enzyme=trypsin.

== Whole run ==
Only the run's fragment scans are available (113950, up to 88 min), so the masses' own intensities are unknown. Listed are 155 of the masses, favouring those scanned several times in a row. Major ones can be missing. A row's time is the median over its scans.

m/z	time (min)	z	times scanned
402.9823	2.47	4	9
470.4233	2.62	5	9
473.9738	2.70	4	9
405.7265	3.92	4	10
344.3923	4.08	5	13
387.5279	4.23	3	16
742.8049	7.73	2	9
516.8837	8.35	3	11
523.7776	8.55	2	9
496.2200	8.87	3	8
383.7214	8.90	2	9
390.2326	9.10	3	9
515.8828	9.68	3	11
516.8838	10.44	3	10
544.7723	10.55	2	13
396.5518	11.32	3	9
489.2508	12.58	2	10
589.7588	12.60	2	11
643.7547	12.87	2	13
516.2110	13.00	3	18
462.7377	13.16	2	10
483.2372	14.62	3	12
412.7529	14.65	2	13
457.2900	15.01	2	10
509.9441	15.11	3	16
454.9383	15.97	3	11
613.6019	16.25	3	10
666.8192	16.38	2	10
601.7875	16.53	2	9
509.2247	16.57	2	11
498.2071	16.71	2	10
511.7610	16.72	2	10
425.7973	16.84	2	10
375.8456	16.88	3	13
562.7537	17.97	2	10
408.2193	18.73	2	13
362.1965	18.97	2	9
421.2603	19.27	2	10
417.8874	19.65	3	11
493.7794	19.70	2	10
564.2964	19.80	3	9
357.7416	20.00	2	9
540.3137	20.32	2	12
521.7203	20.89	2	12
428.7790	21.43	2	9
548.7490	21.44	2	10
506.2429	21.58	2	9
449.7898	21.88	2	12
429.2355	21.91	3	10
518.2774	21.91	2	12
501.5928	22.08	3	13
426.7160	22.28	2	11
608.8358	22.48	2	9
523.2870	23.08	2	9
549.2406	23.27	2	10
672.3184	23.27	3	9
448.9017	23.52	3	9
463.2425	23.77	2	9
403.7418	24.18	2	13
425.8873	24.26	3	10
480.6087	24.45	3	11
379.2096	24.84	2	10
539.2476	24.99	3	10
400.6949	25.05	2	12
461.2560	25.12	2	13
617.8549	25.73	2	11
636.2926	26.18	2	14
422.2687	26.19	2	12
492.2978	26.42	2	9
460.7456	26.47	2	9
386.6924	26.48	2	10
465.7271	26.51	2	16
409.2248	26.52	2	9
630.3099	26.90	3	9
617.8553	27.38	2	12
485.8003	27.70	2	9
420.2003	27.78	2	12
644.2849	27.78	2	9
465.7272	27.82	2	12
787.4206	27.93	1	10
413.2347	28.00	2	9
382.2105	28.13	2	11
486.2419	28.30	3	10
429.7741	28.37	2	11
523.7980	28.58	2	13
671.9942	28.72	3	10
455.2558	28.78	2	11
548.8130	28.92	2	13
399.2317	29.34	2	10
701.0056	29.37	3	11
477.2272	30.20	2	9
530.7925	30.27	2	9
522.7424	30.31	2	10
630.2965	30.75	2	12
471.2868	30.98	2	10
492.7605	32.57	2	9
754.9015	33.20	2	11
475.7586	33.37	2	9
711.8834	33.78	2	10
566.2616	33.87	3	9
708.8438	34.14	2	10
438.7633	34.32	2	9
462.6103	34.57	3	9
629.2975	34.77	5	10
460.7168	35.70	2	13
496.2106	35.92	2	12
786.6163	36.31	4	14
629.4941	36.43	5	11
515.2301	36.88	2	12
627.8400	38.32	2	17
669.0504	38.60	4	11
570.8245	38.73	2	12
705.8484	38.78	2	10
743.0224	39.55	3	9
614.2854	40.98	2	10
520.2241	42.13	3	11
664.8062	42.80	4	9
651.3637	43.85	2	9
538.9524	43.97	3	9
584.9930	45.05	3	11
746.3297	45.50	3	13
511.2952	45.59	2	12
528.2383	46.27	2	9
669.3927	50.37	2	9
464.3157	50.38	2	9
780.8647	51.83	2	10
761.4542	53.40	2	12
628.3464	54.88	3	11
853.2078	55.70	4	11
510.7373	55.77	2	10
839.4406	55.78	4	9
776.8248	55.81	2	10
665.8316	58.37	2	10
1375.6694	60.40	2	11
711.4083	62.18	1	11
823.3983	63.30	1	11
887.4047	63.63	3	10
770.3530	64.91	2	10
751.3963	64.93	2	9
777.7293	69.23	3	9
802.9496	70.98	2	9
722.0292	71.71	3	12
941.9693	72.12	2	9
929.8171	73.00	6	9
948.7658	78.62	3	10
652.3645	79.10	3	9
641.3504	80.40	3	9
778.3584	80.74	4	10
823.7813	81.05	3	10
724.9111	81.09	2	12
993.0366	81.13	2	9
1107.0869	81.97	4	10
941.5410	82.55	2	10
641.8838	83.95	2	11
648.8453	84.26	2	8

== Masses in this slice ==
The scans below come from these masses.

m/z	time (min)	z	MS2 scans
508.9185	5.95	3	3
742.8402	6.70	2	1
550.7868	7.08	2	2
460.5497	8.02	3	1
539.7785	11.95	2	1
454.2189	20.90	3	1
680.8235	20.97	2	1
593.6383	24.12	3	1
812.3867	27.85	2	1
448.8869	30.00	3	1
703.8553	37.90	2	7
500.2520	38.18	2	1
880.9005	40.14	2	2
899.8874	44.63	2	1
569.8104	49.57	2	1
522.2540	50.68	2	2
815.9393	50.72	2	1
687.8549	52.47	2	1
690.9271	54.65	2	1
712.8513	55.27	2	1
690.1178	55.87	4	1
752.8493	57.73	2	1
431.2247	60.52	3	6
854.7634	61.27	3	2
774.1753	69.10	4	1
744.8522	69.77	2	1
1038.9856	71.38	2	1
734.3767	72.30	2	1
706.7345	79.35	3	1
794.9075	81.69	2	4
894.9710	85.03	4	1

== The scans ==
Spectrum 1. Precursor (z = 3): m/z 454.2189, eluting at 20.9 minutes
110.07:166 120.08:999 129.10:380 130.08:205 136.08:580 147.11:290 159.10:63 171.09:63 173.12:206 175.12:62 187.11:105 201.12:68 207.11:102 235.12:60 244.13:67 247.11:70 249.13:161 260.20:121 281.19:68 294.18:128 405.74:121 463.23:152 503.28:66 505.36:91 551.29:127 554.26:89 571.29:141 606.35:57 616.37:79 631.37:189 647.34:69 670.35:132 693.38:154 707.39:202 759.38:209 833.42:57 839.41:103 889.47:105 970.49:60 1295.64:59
Peak assignments: y1 (147.11), y2 (294.18), y4 (571.29), y5 (670.35), y6 (833.42), y7 (970.49), y1-H2O (129.10), y4-NH3 (554.26), b4-CH4SO (463.23), b7-CH4SO (839.41), imm. H (110.07), imm. F (120.08), imm. Y (136.08)
Top hit: M(+15.99)LEHYVNYFK selected as M+1 (0.98)

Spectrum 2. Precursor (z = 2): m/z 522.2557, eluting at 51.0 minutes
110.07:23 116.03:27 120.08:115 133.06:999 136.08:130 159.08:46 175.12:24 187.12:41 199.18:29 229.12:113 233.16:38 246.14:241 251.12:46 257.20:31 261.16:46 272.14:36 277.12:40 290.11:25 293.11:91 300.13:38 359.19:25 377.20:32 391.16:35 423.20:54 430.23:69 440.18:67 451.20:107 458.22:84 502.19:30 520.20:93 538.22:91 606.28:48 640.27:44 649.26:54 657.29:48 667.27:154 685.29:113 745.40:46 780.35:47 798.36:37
Peak assignments: y1 (133.06), b5 (538.22), b6 (685.29), b7 (798.36), y1-NH3 (116.03), b4-H2O (391.16), b5-H2O (520.20), b6-H2O (667.27), b7-H2O (780.35), a6 (657.29), FI-CO internal (233.16), FI internal (261.16), EF internal (277.12), YE internal (293.11), imm. F (120.08), imm. Y (136.08)
Top hit: TGSYEFILN (0.98)

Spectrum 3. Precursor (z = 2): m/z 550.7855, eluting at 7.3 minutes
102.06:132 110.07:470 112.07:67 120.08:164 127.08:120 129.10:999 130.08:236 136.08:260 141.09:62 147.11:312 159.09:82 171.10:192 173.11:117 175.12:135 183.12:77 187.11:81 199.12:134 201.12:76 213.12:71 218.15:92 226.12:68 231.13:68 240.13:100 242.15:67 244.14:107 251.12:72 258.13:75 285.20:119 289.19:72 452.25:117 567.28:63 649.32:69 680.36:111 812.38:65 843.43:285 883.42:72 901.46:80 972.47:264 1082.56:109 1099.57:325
Peak assignments: y1 (147.11), y2 (218.15), y3 (289.19), y4 (452.25), y5 (567.28), y6 (680.36), y7 (843.43), y8 (972.47), b5 (649.32), b6 (812.38), b7 (883.42), y2-NH3 (201.12), b2-H2O (240.13), imm. E (102.06), imm. Y (136.08)
Top hit: KEYLDYAAK (0.99)

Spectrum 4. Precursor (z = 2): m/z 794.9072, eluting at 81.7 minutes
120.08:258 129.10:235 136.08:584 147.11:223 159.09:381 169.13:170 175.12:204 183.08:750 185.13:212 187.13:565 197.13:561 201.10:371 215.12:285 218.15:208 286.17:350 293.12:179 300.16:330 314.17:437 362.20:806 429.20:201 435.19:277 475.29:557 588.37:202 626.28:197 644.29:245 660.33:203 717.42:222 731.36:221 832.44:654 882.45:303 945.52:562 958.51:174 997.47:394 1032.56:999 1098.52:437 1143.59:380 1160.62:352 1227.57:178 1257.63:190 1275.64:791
Peak assignments: y1 (147.11), y2 (218.15), y4 (362.20), y5 (475.29), y6 (588.37), y7 (717.42), y8 (832.44), y9 (945.52), y10 (1032.56), y11 (1160.62), y12 (1275.64), b3 (314.17), b4 (429.20), b6 (644.29), y11-NH3 (1143.59), y12-H2O (1257.63), b2-H2O (183.08), b6-H2O (626.28), ALD internal (300.16)
Top hit: (+42.01)-SALDQSLDEIIGSAK (0.99)

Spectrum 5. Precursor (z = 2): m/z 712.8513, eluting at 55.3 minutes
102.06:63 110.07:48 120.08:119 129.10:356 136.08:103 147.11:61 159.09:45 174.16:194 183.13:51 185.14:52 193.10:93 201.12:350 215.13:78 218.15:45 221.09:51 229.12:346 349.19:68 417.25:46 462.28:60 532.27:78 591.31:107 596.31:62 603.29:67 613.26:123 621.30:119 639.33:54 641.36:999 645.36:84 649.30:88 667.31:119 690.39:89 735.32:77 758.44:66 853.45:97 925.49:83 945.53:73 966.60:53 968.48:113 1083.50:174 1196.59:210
Peak assignments: y1 (147.11), y2 (218.15), y3 (349.19), y4 (462.28), y5 (591.31), y6 (690.39), y7 (853.45), y8 (968.48), y9 (1083.50), y10 (1196.59), b2 (229.12), b6 (735.32), y1-H2O (129.10), a2 (201.12), imm. E (102.06), imm. Y (136.08)
Top hit: VELDDYVELMAK (0.99)

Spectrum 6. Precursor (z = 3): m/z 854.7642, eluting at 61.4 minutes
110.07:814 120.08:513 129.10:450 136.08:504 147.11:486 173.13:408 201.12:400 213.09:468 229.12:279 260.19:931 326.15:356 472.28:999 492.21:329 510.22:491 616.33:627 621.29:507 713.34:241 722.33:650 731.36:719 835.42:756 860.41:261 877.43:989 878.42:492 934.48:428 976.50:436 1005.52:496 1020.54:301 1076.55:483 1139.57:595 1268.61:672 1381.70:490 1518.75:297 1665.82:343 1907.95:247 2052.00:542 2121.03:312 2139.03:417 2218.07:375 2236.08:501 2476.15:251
Peak assignments: y1 (147.11), y6 (621.29), y7 (722.33), y8 (835.42), y9 (934.48), y10 (1005.52), y11 (1076.55), b2 (201.12), y1-H2O (129.10), b5-NH3 (510.22), a2 (173.13), imm. Y (136.08)
Top hit: SINPDEAVAYGAAVQAAVLTGDQSSK (0.90)

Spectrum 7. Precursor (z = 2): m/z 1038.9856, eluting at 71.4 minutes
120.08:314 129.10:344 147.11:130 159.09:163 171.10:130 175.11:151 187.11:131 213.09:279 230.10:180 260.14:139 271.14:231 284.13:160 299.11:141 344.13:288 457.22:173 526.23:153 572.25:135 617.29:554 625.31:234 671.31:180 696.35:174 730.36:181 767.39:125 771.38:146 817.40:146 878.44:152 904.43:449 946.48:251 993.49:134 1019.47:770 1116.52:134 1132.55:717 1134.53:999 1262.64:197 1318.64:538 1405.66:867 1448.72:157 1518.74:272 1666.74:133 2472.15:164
Peak assignments: y5 (617.29), y6 (730.36), y7 (817.40), y8 (904.43), y9 (1019.47), y10 (1132.55), y11 (1318.64), y12 (1405.66), y13 (1518.74), b6 (671.31), DP internal (213.09), PDM internal (344.13), imm. W (159.09)
Top hit: VDPDMLSWIDSSLPESER selected as M+1 (0.99)

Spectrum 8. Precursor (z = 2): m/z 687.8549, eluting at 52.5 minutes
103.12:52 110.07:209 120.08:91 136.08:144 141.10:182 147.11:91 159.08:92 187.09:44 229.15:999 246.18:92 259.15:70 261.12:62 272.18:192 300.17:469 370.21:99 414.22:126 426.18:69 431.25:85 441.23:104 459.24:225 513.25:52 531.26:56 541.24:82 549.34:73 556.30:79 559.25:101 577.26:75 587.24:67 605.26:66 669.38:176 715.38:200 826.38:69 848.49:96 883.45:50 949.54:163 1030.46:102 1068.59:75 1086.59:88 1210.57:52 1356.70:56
Peak assignments: y2 (246.18), y7 (848.49), y2-NH3 (229.15), b10-H2O (1210.57), imm. F (120.08), imm. Y (136.08)
Top hit: EYFSALRDFVK (0.60); or something unlisted (0.40)

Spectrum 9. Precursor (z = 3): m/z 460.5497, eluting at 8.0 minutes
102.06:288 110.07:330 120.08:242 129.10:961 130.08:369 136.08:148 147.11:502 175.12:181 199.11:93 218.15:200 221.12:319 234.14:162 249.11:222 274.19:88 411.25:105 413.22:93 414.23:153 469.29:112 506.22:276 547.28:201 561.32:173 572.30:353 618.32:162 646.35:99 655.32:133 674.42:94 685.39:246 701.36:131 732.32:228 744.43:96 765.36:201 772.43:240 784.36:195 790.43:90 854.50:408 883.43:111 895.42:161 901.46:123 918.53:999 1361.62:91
Peak assignments: y1 (175.12), y2 (274.19), y3 (411.25), y5 (655.32), y6 (784.36), y7 (883.43), imm. E (102.06), imm. H (110.07), imm. F (120.08)
Top hit: (-17.03)-QHTFVEDEHVR (0.90)

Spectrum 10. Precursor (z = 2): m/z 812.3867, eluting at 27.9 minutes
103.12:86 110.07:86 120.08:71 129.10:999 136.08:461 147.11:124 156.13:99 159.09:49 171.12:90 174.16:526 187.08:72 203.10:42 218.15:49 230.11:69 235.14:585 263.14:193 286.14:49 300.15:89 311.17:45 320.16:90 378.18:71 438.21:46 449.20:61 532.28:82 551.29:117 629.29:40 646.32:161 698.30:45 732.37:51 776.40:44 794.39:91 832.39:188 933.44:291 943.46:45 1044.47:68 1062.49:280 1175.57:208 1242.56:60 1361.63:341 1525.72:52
Peak assignments: y2 (218.15), y5 (532.28), y6 (646.32), y7 (832.39), y8 (933.44), y9 (1062.49), y10 (1175.57), y12 (1361.63), b2 (263.14), b3 (320.16), b4 (449.20), y1-H2O (129.10), y6-NH3 (629.29), y9-H2O (1044.47), a2 (235.14), VGE internal (286.14), imm. Y (136.08)
Top hit: YVGELETWNNAEAK (0.99)

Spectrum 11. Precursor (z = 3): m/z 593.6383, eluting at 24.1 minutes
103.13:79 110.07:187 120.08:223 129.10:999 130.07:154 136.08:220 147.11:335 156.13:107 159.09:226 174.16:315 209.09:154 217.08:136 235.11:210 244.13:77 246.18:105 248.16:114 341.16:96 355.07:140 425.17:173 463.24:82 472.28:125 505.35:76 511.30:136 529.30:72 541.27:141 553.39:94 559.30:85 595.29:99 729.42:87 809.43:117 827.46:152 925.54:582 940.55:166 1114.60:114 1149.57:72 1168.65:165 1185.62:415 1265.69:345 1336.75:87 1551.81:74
Peak assignments: y2 (246.18), y4 (472.28), y6 (729.42), y8 (925.54), y10 (1168.65), y11 (1265.69), y12 (1336.75), y1-H2O (129.10), b2-H2O (209.09), b4-H2O (425.17), imm. W (159.09)
Top hit: EPTDAPGWPVKEPEVK (0.90)

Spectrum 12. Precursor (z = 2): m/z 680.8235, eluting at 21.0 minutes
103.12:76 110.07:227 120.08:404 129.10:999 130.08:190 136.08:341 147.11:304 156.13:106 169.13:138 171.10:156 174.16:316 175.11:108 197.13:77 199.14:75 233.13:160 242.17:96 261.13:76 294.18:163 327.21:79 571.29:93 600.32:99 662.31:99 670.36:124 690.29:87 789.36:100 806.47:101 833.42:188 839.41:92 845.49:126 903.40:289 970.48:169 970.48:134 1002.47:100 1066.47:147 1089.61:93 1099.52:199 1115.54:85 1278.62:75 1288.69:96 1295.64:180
Peak assignments: y2 (294.18), y4 (571.29), y5 (670.36), y6 (833.42), y7 (970.48), y8 (1099.52), b2 (261.13), b5 (690.29), b6 (789.36), b7 (903.40), b8 (1066.47), b2-CH4SO (197.13), b7-CH4SO (839.41), b8-CH4SO (1002.47), a2 (233.13), imm. H (110.07), imm. F (120.08), imm. Y (136.08)
Top hit: M(+15.99)LEHYVNYFK selected as M+1 (0.99)

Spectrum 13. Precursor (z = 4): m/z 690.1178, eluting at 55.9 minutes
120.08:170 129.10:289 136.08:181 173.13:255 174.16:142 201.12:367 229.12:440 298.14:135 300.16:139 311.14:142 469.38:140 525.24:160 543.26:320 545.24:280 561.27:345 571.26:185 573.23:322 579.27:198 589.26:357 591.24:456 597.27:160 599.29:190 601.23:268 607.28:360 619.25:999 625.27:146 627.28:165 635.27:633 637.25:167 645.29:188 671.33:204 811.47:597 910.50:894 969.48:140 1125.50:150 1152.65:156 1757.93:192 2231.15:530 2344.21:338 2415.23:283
Peak assignments: y16 (1757.93), y21 (2231.15), y22 (2344.21), y23 (2415.23), y1-H2O (129.10), a2 (201.12), imm. F (120.08)
Top hit: IDIAIDSTGIFKELDSAQKHIDAGAK selected as M+1 (0.30); or something unlisted (0.70)

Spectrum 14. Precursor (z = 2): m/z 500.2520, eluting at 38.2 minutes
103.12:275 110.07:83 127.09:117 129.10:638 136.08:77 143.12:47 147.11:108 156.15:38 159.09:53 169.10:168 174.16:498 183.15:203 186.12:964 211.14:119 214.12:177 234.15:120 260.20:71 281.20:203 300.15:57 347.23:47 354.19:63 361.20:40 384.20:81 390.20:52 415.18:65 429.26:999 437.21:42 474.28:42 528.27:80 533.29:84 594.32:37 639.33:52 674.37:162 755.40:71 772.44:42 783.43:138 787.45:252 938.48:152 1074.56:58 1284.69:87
Peak assignments: none
Top hit: no peptide assigned

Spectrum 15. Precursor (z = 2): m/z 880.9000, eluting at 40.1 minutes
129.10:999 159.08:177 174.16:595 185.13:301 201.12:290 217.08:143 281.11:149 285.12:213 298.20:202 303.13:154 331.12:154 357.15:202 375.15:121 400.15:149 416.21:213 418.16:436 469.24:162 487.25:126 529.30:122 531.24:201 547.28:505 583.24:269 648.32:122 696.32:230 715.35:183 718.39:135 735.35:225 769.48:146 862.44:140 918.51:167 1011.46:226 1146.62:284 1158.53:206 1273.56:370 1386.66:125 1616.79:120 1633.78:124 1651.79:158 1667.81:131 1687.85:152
Peak assignments: y5 (547.28), y6 (648.32), y7 (735.35), y9 (1011.46), y10 (1158.53), y11 (1273.56), y12 (1386.66), b4 (375.15), y1-H2O (129.10)
Top hit: SASEIDFEFSTPESSK (0.90)

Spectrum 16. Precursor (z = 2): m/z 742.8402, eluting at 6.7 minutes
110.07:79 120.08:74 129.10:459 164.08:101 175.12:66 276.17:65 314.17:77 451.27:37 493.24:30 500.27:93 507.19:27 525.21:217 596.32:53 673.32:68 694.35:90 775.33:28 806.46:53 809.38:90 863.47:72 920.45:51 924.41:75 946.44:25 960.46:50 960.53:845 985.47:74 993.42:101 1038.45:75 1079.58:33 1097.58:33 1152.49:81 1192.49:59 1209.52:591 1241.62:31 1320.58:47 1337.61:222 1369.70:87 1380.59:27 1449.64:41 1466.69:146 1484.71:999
Peak assignments: y1 (175.12), y3 (451.27), y5 (694.35), y6 (809.38), y7 (924.41), y8 (1038.45), y9 (1152.49), y10 (1209.52), y11 (1337.61), b2 (276.17), y10-NH3 (1192.49), y11-NH3 (1320.58), imm. F (120.08)
Top hit: FKGNNDDNEYLR (0.99)

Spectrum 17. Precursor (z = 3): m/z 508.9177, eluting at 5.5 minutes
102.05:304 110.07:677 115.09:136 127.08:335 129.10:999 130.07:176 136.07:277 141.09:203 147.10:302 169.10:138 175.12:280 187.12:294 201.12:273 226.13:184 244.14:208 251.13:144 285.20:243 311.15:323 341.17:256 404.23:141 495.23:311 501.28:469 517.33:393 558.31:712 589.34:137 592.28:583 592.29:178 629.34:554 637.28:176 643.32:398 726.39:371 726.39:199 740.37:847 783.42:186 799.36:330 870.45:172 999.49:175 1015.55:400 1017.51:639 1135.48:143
Peak assignments: y1 (175.12), y4 (404.23), y5 (501.28), y6 (558.31), y7 (629.34), y8 (726.39), y9 (783.42), y10 (870.45), b9 (799.36), imm. E (102.05)
Top hit: DKGEAGPSGPAGPTGAR (0.99)

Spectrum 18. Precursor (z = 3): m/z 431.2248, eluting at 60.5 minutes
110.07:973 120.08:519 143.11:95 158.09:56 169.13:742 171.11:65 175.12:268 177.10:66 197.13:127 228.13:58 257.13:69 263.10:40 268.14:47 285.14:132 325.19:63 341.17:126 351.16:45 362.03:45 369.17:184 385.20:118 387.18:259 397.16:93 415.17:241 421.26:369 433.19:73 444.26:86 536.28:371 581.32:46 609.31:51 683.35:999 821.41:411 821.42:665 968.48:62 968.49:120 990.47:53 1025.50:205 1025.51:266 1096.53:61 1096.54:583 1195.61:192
Peak assignments: y1 (175.12), y3 (421.26), y4 (536.28), y5 (683.35), b2 (197.13), b4 (325.19), b6 (609.31), y1-NH3 (158.09), a2 (169.13), a6 (581.32), VAG internal (228.13), FD internal (263.10), imm. H (110.07), imm. F (120.08)
Top hit: PVAGFHFDFVR (0.99)

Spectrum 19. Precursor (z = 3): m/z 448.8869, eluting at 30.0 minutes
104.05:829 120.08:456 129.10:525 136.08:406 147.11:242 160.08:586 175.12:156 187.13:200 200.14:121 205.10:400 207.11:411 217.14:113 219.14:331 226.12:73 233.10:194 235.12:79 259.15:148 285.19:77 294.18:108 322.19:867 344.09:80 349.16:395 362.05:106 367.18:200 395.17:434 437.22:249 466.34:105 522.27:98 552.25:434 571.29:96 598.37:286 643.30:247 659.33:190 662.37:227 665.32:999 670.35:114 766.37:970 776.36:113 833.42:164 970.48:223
Peak assignments: y1 (147.11), y2 (294.18), y4 (571.29), y5 (670.35), y6 (833.42), y7 (970.48), y8+++ (367.18), y1-H2O (129.10), a2 (217.14), imm. M (104.05), imm. F (120.08), imm. Y (136.08)
Top hit: MLEHYVNYFK selected as M+1 (0.95)

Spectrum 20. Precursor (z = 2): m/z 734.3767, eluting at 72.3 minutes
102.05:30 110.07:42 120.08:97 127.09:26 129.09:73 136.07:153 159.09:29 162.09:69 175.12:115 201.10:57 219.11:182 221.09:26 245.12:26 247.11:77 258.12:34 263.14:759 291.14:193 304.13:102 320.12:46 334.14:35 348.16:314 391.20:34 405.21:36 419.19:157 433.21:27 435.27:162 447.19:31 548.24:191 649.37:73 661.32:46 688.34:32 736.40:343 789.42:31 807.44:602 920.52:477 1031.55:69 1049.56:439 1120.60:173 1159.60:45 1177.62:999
Peak assignments: y1 (175.12), y3 (435.27), y5 (649.37), y6 (736.40), y7 (807.44), y8 (920.52), y9 (1049.56), y10 (1120.60), y11 (1177.62), b2 (291.14), b3 (348.16), b4 (419.19), b5 (548.24), b6 (661.32), y7-H2O (789.42), y9-H2O (1031.55), y11-H2O (1159.60), a2 (263.14), a4 (391.20), YG internal (221.09), imm. E (102.05), imm. F (120.08), imm. Y (136.07)
Top hit: (+26.02)-TYGAELASVDFLR (0.75); or something unlisted (0.25)

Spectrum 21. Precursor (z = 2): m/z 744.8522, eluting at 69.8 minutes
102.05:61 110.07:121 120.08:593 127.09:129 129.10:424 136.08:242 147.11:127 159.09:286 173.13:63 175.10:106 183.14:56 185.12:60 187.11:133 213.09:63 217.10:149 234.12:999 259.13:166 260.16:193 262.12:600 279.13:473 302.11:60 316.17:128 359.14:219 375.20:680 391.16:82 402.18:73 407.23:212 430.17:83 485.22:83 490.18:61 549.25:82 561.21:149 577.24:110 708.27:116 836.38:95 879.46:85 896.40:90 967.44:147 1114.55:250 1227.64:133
Peak assignments: y2 (279.13), y3 (407.23), y7 (896.40), y8 (967.44), b2 (262.12), b3 (375.20), a2 (234.12), DW internal (302.11), FAGD internal (391.16), AGDW internal (430.17), GDWM internal (490.18), imm. F (120.08), imm. Y (136.08), imm. W (159.09)
Top hit: NFLFAGDWMKPY (0.99)

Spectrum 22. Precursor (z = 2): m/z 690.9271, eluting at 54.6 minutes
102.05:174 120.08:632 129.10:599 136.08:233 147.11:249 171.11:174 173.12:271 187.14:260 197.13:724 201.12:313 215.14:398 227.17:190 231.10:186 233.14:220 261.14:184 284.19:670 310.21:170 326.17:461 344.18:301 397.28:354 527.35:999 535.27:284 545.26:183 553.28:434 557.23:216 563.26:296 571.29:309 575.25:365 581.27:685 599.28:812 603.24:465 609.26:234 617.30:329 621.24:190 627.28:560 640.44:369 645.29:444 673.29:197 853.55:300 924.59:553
Peak assignments: y5 (527.35), y6 (640.44), y8 (853.55), y9 (924.59), b2 (215.14), b3 (344.18), b2-H2O (197.13), b3-H2O (326.17), a2 (187.14), VIP internal (310.21), imm. E (102.05)
Top hit: LTEIANVIPVIAK (0.99)

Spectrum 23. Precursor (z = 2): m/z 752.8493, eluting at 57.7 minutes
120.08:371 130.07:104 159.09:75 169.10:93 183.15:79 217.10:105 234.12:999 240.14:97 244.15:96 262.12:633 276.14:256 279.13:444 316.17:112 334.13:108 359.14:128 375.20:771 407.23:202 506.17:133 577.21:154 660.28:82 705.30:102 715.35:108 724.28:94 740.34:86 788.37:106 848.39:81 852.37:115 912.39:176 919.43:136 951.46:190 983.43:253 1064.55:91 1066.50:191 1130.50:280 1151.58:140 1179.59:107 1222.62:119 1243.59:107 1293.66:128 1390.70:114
Compared with scan 21, this peptide measures about 15.99 Da heavier. The peaks in common include that scan's b2, b3, y2 and y3. Shifted by that mass: scan 21's y7 to 912.39, y8 to 983.43.
Peak assignments: y2 (279.13), y3 (407.23), y5 (740.34), y7 (912.39), y8 (983.43), y9 (1130.50), y10 (1243.59), b2 (262.12), b3 (375.20), y7-CH4SO (848.39), y8-CH4SO (919.43), y9-CH4SO (1066.50), y10-CH4SO (1179.59), a2 (234.12), M(+15.99)K internal (276.14), WM(+15.99) internal (334.13), GDWM(+15.99) internal (506.17), imm. F (120.08), imm. W (159.09)
Top hit: NFLFAGDWM(+15.99)KPY (0.90); or NFLFAGDW(+15.99)MKPY (0.10)
The peaks do not settle the modification site.

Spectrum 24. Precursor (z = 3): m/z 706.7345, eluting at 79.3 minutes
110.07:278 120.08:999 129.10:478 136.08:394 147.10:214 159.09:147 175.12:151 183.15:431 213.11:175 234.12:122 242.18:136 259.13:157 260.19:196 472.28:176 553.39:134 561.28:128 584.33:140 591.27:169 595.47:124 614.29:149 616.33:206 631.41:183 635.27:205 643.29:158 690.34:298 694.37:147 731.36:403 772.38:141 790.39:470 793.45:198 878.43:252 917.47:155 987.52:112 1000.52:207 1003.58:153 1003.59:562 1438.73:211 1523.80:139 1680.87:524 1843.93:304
Peak assignments: y6 (694.37), y7 (793.45), y9 (1003.58), b4 (561.28), b6 (790.39), b8 (1000.52), b6-H2O (772.38), imm. H (110.07), imm. F (120.08), imm. Y (136.08)
Top hit: YHLFTQPILPLVTEFVAK selected as M+2 (0.90)

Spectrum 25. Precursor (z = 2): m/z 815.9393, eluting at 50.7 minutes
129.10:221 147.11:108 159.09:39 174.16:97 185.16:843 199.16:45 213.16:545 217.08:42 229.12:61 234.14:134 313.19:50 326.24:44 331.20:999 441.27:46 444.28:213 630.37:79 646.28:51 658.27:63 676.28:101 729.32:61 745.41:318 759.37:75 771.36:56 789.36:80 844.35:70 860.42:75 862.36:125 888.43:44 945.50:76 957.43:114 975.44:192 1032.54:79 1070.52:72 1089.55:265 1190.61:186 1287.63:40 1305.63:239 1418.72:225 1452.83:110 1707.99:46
Peak assignments: y1 (147.11), y2 (234.14), y3 (331.20), y4 (444.28), y5 (630.37), y8 (945.50), y9 (1032.54), y10 (1089.55), y11 (1190.61), y12 (1305.63), y13 (1418.72), b2 (213.16), b3 (326.24), b4 (441.27), b9 (888.43), y1-H2O (129.10), y3-H2O (313.19), y12-H2O (1287.63), a2 (185.16), DT internal (217.08), LD internal (229.12)
Top hit: VILDTGSSDLWIPSK (0.99)

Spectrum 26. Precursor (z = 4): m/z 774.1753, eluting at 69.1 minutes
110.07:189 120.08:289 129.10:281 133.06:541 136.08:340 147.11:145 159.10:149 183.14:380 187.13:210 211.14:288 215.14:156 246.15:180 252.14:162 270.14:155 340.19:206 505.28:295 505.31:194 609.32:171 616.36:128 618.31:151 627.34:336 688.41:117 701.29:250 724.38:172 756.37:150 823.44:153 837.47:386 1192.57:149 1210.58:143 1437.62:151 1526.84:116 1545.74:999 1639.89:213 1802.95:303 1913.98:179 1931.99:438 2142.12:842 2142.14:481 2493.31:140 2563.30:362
Peak assignments: y1 (147.11), y4 (505.28), y14 (1639.89), y15 (1802.95), y16 (1931.99), y18 (2142.12), b2 (211.14), b6 (627.34), b7 (724.38), b8 (837.47), y16-H2O (1913.98), b6-H2O (609.32), LT internal (215.14), EPI internal (340.19), imm. H (110.07), imm. F (120.08), imm. Y (136.08)
Top hit: PLSLSEPIIPLEYNLDLTVDHVKPNFK selected as M+2 (0.90)

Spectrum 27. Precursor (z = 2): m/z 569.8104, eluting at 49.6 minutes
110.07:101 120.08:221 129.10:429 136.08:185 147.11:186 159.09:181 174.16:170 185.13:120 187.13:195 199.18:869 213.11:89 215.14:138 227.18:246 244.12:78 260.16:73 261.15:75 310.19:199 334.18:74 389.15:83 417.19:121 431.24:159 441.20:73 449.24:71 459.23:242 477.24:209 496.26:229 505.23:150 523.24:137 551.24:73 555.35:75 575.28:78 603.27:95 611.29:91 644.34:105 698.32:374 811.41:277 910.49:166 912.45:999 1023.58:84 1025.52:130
Peak assignments: y1 (147.11), y3 (496.26), y4 (611.29), y5 (698.32), y6 (811.41), y7 (912.45), y8 (1025.52), b2 (227.18), a2 (199.18), IT internal (215.14), SDW internal (389.15), imm. Y (136.08)
Top hit: IITLSDWYK (0.99)

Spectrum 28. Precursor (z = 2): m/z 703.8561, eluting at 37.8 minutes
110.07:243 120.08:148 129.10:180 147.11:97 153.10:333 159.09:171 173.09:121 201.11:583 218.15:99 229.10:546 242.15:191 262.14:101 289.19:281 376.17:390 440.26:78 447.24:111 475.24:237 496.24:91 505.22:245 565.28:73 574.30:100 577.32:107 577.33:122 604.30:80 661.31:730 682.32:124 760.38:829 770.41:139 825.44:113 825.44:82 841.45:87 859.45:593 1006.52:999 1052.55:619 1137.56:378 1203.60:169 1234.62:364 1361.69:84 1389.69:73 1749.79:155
Peak assignments: y1 (147.11), y2 (262.14), y4 (505.22), y5 (604.30), y6 (661.31), y7 (760.38), y8 (859.45), y9 (1006.52), y10 (1137.56), y11 (1234.62), b2 (173.09), y8-H2O (841.45), a3 (242.15), PM-CO internal (201.11), PM internal (229.10), PMF internal (376.17), PMFV internal (475.24), PMFVV internal (574.30), imm. F (120.08)
Top hit: TAPMFVVGVNEDK (0.99)

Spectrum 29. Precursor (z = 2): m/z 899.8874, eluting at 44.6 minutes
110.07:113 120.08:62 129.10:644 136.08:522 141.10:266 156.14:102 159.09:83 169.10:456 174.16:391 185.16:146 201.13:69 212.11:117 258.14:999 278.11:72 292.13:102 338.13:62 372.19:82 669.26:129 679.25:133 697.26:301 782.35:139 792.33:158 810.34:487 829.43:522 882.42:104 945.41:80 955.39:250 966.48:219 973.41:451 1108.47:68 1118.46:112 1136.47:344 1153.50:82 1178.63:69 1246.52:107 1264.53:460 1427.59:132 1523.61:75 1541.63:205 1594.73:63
Peak assignments: y3 (258.14), y4 (372.19), b5 (697.26), b6 (810.34), b7 (973.41), b8 (1136.47), b9 (1264.53), b10 (1427.59), b11 (1541.63), b5-H2O (679.25), b6-H2O (792.33), b7-H2O (955.39), b8-H2O (1118.46), b9-H2O (1246.52), b11-H2O (1523.61), a5 (669.26), a6 (782.35), a7 (945.41), a8 (1108.47), PA-CO internal (141.10), PA internal (169.10), YN internal (278.11), YQ internal (292.13), imm. H (110.07), imm. Y (136.08), imm. W (159.09)
Top hit: EEDWHLYYQYNPAA (0.99)

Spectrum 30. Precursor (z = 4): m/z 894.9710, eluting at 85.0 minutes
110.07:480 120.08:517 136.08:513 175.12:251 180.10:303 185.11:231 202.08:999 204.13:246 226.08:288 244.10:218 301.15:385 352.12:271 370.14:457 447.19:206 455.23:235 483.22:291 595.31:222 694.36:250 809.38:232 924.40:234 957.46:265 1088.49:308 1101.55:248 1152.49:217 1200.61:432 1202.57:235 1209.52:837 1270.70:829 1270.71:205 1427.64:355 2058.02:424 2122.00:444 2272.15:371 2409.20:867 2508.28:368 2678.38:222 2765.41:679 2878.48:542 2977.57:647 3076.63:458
Peak assignments: y2 (204.13), y13 (1270.70), y22 (2272.15), y23 (2409.20), y24 (2508.28), y26 (2678.38), y27 (2765.41), y28 (2878.48), y29 (2977.57), y30 (3076.63), b2-H2O (226.08), b4-H2O (370.14), b5-H2O (483.22), NS internal (202.08), imm. H (110.07), imm. Y (136.08)
Top hit: ENSGLVVISGIVHDVSGYITEHPGGETLLQASLGK (0.90)

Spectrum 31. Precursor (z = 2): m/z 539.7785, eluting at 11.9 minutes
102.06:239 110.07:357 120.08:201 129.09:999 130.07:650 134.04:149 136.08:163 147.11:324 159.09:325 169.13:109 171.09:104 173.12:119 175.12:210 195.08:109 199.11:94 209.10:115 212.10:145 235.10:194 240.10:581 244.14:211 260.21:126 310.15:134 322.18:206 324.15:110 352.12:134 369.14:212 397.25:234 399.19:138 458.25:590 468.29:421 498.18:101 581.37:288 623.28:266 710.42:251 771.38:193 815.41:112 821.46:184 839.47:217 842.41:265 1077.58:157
Peak assignments: y3 (397.25), y4 (468.29), y5 (581.37), y6 (710.42), y7 (839.47), b2 (240.10), b3 (369.14), b4 (498.18), y7-H2O (821.46), b3-NH3 (352.12), a2 (212.10), imm. E (102.06), imm. H (110.07)
Top hit: (-17.03)-QQEEIAHIK (0.99)

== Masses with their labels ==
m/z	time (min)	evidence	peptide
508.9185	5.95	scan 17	DKGEAGPSGPAGPTGAR
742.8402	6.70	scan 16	FKGNNDDNEYLR
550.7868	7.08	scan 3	KEYLDYAAK
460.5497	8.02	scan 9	(-17.03)-QHTFVEDEHVR
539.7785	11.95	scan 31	(-17.03)-QQEEIAHIK
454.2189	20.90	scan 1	M(+15.99)LEHYVNYFK selected as M+1
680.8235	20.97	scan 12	M(+15.99)LEHYVNYFK selected as M+1
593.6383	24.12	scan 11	EPTDAPGWPVKEPEVK
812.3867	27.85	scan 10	YVGELETWNNAEAK
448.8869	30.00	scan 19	MLEHYVNYFK selected as M+1
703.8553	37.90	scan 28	TAPMFVVGVNEDK
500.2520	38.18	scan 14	not assigned
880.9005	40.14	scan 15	SASEIDFEFSTPESSK
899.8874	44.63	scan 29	EEDWHLYYQYNPAA
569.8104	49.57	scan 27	IITLSDWYK
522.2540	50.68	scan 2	TGSYEFILN
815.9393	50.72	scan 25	VILDTGSSDLWIPSK
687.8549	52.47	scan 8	EYFSALRDFVK (uncertain)
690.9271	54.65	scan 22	LTEIANVIPVIAK
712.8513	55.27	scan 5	VELDDYVELMAK
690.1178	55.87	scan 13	IDIAIDSTGIFKELDSAQKHIDAGAK selected as M+1 (only a guess)
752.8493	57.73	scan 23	NFLFAGDWM(+15.99)KPY (site uncertain)
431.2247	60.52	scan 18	PVAGFHFDFVR
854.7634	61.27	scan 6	SINPDEAVAYGAAVQAAVLTGDQSSK
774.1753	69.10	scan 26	PLSLSEPIIPLEYNLDLTVDHVKPNFK selected as M+2
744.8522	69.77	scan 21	NFLFAGDWMKPY
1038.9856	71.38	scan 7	VDPDMLSWIDSSLPESER selected as M+1
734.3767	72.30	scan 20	(+26.02)-TYGAELASVDFLR (uncertain)
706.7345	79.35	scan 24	YHLFTQPILPLVTEFVAK selected as M+2
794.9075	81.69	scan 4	(+42.01)-SALDQSLDEIIGSAK
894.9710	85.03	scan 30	ENSGLVVISGIVHDVSGYITEHPGGETLLQASLGK